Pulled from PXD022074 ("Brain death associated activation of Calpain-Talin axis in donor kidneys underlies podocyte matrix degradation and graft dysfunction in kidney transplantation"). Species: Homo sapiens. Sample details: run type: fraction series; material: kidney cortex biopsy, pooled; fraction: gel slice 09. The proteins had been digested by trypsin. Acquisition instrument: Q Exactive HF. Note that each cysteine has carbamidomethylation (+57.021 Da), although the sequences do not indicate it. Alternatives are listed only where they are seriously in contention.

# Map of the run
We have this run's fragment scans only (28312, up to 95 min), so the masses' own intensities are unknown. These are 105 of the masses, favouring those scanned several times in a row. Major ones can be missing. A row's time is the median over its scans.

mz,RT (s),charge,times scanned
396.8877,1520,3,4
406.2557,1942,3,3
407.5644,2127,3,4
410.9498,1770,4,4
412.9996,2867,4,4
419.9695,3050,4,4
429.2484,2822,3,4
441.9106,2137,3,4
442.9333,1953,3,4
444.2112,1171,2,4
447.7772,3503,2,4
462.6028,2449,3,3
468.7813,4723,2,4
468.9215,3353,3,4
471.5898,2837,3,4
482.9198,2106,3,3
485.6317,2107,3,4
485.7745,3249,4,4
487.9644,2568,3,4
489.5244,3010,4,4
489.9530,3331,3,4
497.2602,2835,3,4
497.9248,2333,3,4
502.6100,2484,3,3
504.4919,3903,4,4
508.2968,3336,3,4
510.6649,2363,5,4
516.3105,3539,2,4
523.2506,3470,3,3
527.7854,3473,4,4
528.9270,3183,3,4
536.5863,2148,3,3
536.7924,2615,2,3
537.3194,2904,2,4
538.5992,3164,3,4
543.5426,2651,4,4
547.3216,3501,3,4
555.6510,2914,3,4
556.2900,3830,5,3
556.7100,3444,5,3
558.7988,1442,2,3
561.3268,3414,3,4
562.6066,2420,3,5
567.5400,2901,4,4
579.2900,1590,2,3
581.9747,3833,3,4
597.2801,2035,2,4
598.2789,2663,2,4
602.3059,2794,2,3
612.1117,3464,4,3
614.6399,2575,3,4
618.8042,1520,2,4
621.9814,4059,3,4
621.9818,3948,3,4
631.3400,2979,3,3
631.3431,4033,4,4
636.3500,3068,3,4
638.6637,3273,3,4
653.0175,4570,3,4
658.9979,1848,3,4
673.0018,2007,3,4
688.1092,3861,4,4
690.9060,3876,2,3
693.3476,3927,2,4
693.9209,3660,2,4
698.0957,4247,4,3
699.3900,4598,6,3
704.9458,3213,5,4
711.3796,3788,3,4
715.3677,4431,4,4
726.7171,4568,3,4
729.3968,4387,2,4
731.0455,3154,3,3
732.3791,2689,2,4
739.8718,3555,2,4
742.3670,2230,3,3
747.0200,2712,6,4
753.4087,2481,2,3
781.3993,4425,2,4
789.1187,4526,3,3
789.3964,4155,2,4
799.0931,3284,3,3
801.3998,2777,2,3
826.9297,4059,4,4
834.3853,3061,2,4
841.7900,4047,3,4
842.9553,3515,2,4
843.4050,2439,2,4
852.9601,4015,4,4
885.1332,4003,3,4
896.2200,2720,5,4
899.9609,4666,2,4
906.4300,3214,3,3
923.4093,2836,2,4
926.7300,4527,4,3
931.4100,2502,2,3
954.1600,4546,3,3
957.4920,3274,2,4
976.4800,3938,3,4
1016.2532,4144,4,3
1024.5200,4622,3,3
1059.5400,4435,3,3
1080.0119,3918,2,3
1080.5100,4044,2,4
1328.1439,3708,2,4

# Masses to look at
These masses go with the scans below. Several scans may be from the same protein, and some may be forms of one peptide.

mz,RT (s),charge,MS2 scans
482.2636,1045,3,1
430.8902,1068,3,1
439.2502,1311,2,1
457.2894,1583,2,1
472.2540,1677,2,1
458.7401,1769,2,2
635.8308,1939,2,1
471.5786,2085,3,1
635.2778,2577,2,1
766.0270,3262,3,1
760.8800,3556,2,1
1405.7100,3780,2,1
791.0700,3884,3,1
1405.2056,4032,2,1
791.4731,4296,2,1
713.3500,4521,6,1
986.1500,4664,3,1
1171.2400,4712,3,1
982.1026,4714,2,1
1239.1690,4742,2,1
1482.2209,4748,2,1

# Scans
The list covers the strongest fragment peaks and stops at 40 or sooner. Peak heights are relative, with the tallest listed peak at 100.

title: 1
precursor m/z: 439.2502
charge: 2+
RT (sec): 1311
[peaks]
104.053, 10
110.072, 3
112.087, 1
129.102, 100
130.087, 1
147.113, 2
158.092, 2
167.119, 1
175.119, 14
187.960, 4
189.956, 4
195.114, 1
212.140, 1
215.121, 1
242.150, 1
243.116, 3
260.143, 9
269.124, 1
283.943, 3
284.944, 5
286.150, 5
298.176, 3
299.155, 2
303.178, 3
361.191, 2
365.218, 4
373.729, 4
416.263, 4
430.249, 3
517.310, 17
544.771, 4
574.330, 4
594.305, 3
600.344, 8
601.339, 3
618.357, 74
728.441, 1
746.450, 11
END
Hits:
- MKTTIQR (99%)
From: ATP-dependent 6-phosphofructokinase, platelet type (PFKP, Q01813)
Peaks accounted for: y5 618.357 | y4 517.310 | y1 175.119 | y6 746.450 | immonium M 104.053 | b2 260.143 | y5-H2O 600.344 | y2-NH3 286.150 | y6^2 373.729 | y3 416.263 | y6-NH3^2 365.218 | prec-H2O^2 430.249 | b2-NH3 243.116 | y2 303.178 | b3 361.191 | y1-NH3 158.092 | int. IQ 242.150 | immonium R-NH3 112.087 | y6-H2O 728.441

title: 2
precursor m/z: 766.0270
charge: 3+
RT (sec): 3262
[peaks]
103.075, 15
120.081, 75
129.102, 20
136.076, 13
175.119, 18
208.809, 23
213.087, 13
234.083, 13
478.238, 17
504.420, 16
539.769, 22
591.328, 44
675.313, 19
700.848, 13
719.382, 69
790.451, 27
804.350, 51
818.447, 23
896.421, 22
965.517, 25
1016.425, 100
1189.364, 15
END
Hits:
- RSSFLQVFNNSPDESSYYR (99%)
From: Protein transport protein Sec23A (SEC23A, Q15436)
Peaks accounted for: y8 1016.425 | immonium F 120.081 | b6 719.382 | y6 804.350 | b5 591.328 | a7 790.451 | b8 965.517 | b7 818.447 | y5 675.313 | y1 175.119 | b4 478.238 | immonium Y 136.076 | int. PD 213.087

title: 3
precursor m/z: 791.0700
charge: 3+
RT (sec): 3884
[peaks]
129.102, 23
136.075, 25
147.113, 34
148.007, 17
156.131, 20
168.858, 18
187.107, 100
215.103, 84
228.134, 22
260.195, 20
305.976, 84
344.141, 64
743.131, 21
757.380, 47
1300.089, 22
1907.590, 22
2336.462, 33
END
Hits:
- DVELADTLPEGDREALWAELK selected as M+1 (90%)
From: Trehalase (TREH, O43280)
Peaks accounted for: a2 187.107 | b2 215.103 | b3 344.141 | y13^2 757.380 | y1 147.113 | y1-H2O 129.102 | y2 260.195

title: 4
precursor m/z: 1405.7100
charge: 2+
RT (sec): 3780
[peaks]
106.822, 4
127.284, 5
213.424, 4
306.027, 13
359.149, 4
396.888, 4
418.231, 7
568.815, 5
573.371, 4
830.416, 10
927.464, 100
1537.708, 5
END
Hits:
- EAEALLQSM[Oxidation]GLTPESPIVPPPMSPSSK selected as M+1 (60%)
From: a variant or close relative of Cytoplasmic dynein 1 intermediate chain 2 (DYNC1I2, Q13409), if the peptide is right
Peaks accounted for: y9 927.464 | y8 830.416 | y4 418.231

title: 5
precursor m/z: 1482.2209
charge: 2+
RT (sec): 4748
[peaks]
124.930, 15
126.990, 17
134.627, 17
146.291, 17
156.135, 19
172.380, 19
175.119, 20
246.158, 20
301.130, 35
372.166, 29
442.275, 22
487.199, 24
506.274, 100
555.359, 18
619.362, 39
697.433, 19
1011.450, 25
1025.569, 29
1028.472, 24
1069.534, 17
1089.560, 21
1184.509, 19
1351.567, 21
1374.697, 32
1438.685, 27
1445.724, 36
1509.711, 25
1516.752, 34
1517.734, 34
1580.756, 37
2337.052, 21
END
Hits:
- NWADAQTQIQNIAASFDQEAAAILM[Oxidation]AR (90%)
From: Protein transport protein Sec23A (SEC23A, Q15436)
Peaks accounted for: y4 506.274 | y5 619.362 | y15 1580.756 | b2 301.130 | y13-CH4SO 1374.697 | b3 372.166 | y10-CH4SO 1025.569 | y13 1438.685 | b9-NH3 1011.450 | y14 1509.711 | b9 1028.472 | b4 487.199 | y4-CH4SO 442.275 | y10 1089.560 | y2 246.158 | y1 175.119 | y7-CH4SO 697.433 | y5-CH4SO 555.359

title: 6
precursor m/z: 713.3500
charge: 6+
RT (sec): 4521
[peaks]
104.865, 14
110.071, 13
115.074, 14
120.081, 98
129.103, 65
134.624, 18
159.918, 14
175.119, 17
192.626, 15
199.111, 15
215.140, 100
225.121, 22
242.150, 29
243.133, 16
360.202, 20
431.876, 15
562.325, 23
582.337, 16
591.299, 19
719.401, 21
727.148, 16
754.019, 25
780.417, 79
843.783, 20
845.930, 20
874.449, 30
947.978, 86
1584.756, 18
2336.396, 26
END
Hits: unassigned

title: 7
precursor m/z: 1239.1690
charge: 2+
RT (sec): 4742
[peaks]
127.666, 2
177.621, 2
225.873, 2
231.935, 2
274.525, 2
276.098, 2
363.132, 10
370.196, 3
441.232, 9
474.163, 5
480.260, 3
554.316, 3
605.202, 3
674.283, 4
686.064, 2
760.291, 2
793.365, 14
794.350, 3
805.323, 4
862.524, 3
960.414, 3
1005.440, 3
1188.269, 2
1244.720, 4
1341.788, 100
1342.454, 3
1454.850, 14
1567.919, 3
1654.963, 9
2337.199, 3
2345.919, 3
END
Hits:
- ESM[Oxidation]QMSLSLLPPTALVGLITFGR (85%)
From: Protein transport protein Sec23A (SEC23A, Q15436)
Peaks accounted for: y13 1341.788 | y14 1454.850 | int. SM[Oxidation]Q 363.132 | y16 1654.963 | b4-H2O 474.163 | y12 1244.720 | b7-H2O 805.323 | y15 1567.919 | b5-H2O 605.202 | y4 480.260 | b9-H2O 1005.440 | y8 862.524 | int. M[Oxidation]Q 276.098

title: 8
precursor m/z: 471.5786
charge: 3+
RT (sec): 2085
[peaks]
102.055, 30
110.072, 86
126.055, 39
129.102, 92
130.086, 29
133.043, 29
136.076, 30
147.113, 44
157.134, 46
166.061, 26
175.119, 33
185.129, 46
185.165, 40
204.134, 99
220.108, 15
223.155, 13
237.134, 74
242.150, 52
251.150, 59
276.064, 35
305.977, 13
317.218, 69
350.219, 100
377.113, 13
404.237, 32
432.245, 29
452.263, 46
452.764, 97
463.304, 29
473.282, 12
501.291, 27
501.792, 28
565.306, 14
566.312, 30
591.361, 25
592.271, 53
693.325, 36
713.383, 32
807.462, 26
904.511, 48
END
Hits:
- IVHLQETCDLGK (99%)
From: Neurolysin, mitochondrial (NLN, Q9BYT8)
Peaks accounted for: b3 350.219 | y2 204.134 | y1-H2O 129.102 | immonium H 110.072 | y3 317.218 | y5 592.271 | y1 147.113 | a2 185.165 | y6 693.325 | immonium E 102.055 | b4 463.304 | y1-NH3 130.086 | immonium C(cam) 133.043 | y4 432.245 | b5 591.361 | int. TCD 377.113

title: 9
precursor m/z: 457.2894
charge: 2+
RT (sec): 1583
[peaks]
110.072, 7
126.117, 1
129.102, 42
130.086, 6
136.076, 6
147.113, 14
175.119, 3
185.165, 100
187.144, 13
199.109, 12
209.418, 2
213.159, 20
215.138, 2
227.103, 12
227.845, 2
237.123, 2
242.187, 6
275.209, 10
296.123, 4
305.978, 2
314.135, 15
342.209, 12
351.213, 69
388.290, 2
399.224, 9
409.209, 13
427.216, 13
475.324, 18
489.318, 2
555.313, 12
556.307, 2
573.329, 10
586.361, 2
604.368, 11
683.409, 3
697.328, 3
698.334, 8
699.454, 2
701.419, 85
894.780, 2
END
Hits:
- LVPESLKK (99%)
From: Spartin (SPART, Q8N0X7)
Peaks accounted for: a2 185.165 | y6 701.419 | y6^2 351.213 | y1-H2O 129.102 | b2 213.159 | y4 475.324 | int. PES 314.135 | y1 147.113 | int. PESL 427.216 | int. PESLK 555.313 | y6-H2O^2 342.209 | int. PE 227.103 | int. PE-CO 199.109 | y5 604.368 | y2 275.209 | y1-NH3 130.086 | int. LK 242.187 | int. PES-H2O 296.123 | y6-H2O 683.409 | y5-H2O 586.361 | y3 388.290

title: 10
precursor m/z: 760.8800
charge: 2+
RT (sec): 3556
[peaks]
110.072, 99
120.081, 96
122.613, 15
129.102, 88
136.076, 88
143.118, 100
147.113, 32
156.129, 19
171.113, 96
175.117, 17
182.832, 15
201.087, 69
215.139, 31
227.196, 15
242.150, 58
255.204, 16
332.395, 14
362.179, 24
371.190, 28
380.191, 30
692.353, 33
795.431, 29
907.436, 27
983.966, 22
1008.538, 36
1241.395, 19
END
Hits: unidentified

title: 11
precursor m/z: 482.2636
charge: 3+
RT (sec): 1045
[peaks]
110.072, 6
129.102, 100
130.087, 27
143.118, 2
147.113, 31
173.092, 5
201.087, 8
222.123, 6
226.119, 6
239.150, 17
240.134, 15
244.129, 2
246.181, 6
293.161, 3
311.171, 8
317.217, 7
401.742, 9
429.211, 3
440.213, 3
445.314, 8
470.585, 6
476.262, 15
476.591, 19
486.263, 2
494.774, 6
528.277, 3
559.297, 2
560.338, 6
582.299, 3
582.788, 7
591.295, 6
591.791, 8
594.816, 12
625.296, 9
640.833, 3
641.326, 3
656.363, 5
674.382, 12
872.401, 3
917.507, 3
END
Hits:
- QTLNARDESIK[Acetyl]K (40%)
From: ELKS/Rab6-interacting/CAST family member 1 (ERC1, Q8IUD2) (or a close relative), if the peptide is right
Peaks accounted for: y1-H2O 129.102 | y1 147.113 | y1-NH3 130.087 | prec-NH3^3 476.591 | prec-H2O^3 476.262 | y2 317.217 | y8^2 494.774 | b11-H2O^2 640.833 | b5 528.277 | b11-NH3^2 641.326 | y7 917.507 | b4-NH3 440.213 | immonium K(ac) 143.118 | y8-NH3^2 486.263

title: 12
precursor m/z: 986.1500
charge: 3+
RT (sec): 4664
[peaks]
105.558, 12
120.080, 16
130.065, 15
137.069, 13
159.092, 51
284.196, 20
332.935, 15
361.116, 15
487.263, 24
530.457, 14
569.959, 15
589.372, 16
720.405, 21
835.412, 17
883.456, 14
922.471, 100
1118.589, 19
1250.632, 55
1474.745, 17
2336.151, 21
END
Hits:
- IAKENLDVFCEAWESQISDMSTLLR selected as M+1 (55%)
From: Alpha-catulin (CTNNAL1, Q9UBT7), if the peptide is right
Peaks accounted for: y8 922.471 | y11 1250.632 | immonium W 159.092 | y6 720.405 | immonium F 120.080 | y5 589.372 | int. CEA 361.116

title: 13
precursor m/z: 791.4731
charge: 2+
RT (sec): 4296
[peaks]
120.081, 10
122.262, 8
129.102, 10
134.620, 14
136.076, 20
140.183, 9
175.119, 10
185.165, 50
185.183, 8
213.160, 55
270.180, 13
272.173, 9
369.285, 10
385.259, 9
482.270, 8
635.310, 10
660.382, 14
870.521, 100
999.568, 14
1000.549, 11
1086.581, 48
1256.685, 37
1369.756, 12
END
Hits:
- VLLGLSEPIFQLPR (99%)
From: Mitofusin-1 (MFN1, Q8IWA4)
Peaks accounted for: y7 870.521 | b2 213.160 | a2 185.165 | y9 1086.581 | y11 1256.685 | y8 999.568 | y5 660.382 | immonium F 120.081 | y1 175.119 | y2 272.173 | y3 385.259

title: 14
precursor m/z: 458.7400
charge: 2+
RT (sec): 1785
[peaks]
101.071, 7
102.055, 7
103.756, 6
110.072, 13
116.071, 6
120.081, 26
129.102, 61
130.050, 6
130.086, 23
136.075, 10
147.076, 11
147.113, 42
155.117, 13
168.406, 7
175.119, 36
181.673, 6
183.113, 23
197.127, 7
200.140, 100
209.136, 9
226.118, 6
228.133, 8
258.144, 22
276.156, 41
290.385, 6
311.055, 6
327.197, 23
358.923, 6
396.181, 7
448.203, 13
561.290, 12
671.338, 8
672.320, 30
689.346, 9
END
Hits:
- NIQLGDEK (99%)
From: Myotubularin-related protein 10 (MTMR10, Q9NXD2)
Peaks accounted for: a2 200.140 | y1-H2O 129.102 | y1 147.113 | y2 276.156 | y6-NH3 672.320 | y1-NH3 130.086 | y2-H2O 258.144 | y4 448.203 | y5 561.290 | y6 689.346 | y6-H2O 671.338 | b2 228.133 | immonium E 102.055 | immonium Q 101.071

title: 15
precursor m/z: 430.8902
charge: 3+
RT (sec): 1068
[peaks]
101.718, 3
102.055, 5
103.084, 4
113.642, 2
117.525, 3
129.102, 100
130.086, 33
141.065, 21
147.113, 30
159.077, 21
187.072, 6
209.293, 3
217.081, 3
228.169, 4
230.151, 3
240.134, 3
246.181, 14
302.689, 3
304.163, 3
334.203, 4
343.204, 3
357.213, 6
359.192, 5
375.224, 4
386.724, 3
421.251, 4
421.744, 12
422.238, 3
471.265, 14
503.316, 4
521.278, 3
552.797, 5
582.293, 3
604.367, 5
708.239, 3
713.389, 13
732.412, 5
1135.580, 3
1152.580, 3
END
Hits:
- GEKDEQTKEVK (99%)
From: Spartin (SPART, Q8N0X7)
Peaks accounted for: y1-H2O 129.102 | y1-NH3 130.086 | y1 147.113 | a2 159.077 | y2 246.181 | y3-H2O 357.213 | b2 187.072 | immonium E 102.055 | y5 604.367 | int. TKE 359.192 | y9^2 552.797 | y4 503.316 | y2-H2O 228.169 | y3 375.224 | y5^2 302.689

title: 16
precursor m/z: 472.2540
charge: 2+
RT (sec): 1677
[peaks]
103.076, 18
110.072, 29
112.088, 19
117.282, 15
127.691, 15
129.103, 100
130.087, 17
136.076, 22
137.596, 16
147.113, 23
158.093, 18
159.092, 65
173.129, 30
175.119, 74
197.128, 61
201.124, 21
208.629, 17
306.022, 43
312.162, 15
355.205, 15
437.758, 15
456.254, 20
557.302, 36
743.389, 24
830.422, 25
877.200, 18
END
Hits:
- LSWTTHAK (99%)
From: Mitofusin-1 (MFN1, Q8IWA4)
Peaks accounted for: y1-H2O 129.103 | immonium W 159.092 | y5 557.302 | a2 173.129 | immonium H 110.072 | y7 830.422 | y6 743.389 | y1 147.113 | b2 201.124 | y4 456.254 | y1-NH3 130.087 | y3 355.205

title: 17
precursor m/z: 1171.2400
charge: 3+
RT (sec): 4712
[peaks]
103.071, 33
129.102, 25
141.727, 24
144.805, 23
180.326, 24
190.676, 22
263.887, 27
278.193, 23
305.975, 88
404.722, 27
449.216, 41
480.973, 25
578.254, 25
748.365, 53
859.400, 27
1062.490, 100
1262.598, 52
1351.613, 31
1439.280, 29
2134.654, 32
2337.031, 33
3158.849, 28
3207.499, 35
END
Hits:
- DKDGKSPLDGAMVVAASSVQGFSTVWQGLECAAK selected as M+2 (55%)
From: Spartin (SPART, Q8N0X7), if the peptide is right
Peaks accounted for: y9 1062.490 | y7 748.365 | y11 1262.598 | y4 449.216 | y8-NH3 859.400 | y1-H2O 129.102 | y5 578.254

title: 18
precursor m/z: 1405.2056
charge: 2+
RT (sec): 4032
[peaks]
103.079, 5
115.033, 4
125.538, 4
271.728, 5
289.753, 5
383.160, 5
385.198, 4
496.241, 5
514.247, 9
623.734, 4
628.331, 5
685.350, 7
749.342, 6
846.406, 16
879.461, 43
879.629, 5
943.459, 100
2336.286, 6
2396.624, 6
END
Hits:
- EAEALLQSMGLTPESPIVPPPM[Oxidation]SPSSK (60%)
From: a variant or close relative of Cytoplasmic dynein 1 intermediate chain 2 (DYNC1I2, Q13409), if the peptide is right
Peaks accounted for: y9 943.459 | y9-CH4SO 879.461 | y8 846.406 | b5 514.247 | y7-CH4SO 685.350 | y7 749.342 | b5-H2O 496.241 | b4-H2O 383.160

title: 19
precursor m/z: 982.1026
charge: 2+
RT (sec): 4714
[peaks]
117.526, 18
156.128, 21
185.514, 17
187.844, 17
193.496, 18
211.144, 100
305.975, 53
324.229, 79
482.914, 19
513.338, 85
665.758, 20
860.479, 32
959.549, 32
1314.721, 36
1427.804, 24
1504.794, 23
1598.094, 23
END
Hits:
- LVPLLLNQLVFAEPVAVK (90%)
From: Protein-associating with the carboxyl-terminal domain of ezrin (SCYL3, Q8IZE3)
Peaks accounted for: y5 513.338 | y12 1314.721 | y9 959.549 | y8 860.479 | y13 1427.804

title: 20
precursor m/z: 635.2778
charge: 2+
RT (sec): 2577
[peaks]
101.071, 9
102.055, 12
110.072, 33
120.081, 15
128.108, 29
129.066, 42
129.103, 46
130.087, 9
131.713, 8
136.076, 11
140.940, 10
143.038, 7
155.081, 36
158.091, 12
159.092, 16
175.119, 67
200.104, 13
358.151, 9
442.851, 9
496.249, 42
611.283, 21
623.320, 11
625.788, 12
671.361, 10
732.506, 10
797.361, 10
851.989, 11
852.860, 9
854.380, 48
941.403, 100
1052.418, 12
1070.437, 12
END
Hits:
- AGAESGWDFSSR (99%)
From: Trehalase (TREH, O43280)
Peaks accounted for: y8 941.403 | y1 175.119 | y7 854.380 | b2 129.066 | y4 496.249 | y5 611.283 | immonium W 159.092 | immonium F 120.081 | b3 200.104 | y9 1070.437 | immonium E 102.055 | y1-NH3 158.091 | y6 797.361 | a2 101.071

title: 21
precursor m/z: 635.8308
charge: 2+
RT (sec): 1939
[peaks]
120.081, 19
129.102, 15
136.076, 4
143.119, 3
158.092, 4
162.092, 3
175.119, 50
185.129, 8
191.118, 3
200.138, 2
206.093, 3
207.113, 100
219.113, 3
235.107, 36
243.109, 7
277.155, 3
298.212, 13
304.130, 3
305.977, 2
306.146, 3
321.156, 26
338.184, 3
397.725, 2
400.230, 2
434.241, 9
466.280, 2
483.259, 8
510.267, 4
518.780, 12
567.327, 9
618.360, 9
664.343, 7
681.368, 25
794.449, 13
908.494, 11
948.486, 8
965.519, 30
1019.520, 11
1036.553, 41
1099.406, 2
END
Hits:
- SFAGNLNTYKR (99%)
From: ATP-dependent 6-phosphofructokinase, platelet type (PFKP, Q01813)
Peaks accounted for: a2 207.113 | y1 175.119 | y9 1036.553 | b2 235.107 | y8 965.519 | y5 681.368 | immonium F 120.081 | y6 794.449 | y9^2 518.780 | y9-NH3 1019.520 | y7 908.494 | y4 567.327 | y8^2 483.259 | y8-NH3 948.486 | int. AGN 243.109 | y5-NH3 664.343 | y1-NH3 158.092 | immonium Y 136.076 | y9-NH3^2 510.267 | b3 306.146 | int. FA 219.113 | int. FA-CO 191.118 | y3 466.280 | y6^2 397.725

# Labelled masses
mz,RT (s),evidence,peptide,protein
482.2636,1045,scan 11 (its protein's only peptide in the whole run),QTLNARDESIK[Acetyl]K (only a guess),"ERC1 (or a close relative), if the peptide is right (rests on one peptide)"
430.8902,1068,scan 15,GEKDEQTKEVK,SPART
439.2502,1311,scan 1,MKTTIQR,PFKP
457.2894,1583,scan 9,LVPESLKK,SPART
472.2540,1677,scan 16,LSWTTHAK,MFN1
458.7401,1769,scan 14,NIQLGDEK,MTMR10
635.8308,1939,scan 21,SFAGNLNTYKR,PFKP
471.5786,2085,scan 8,IVHLQETCDLGK,NLN
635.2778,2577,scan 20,AGAESGWDFSSR,TREH
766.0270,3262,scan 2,RSSFLQVFNNSPDESSYYR,SEC23A
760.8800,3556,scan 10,not assigned,-
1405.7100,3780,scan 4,EAEALLQSM[Oxidation]GLTPESPIVPPPMSPSSK selected as M+1 (uncertain),"a variant or close relative of DYNC1I2, if the peptide is right"
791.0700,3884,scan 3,DVELADTLPEGDREALWAELK selected as M+1,TREH
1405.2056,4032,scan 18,EAEALLQSMGLTPESPIVPPPM[Oxidation]SPSSK (uncertain),"a variant or close relative of DYNC1I2, if the peptide is right"
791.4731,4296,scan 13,VLLGLSEPIFQLPR,MFN1
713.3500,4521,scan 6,not assigned,-
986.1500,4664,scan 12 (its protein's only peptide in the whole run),IAKENLDVFCEAWESQISDMSTLLR selected as M+1 (uncertain),"CTNNAL1, if the peptide is right (rests on one peptide)"
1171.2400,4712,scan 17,DKDGKSPLDGAMVVAASSVQGFSTVWQGLECAAK selected as M+2 (uncertain),"SPART, if the peptide is right"
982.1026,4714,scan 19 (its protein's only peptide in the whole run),LVPLLLNQLVFAEPVAVK,SCYL3 (rests on one peptide)
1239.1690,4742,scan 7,ESM[Oxidation]QMSLSLLPPTALVGLITFGR,SEC23A
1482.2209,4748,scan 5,NWADAQTQIQNIAASFDQEAAAILM[Oxidation]AR,SEC23A

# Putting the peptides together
- Scans 1 and 21: 2 peptides of ATP-dependent 6-phosphofructokinase, platelet type (PFKP, Q01813). These scans cover residues 386-396 and 626-632 of its 784 residues.
- Scans 2, 5 and 7: 3 peptides of Protein transport protein Sec23A (SEC23A, Q15436). These scans cover residues 149-171, 502-528 and 586-604 of its 765 residues.
- Scans 3 and 20: 2 peptides of Trehalase (TREH, O43280). These scans cover residues 293-325 of its 583 residues.
- Scans 9 and 15: 2 peptides of Spartin (SPART, Q8N0X7). These scans cover residues 520-527 and 649-659 of its 666 residues. Scan 17 may belong here too.
- Scans 13 and 16: 2 peptides of Mitofusin-1 (MFN1, Q8IWA4). These scans cover residues 544-557 and 631-638 of its 741 residues.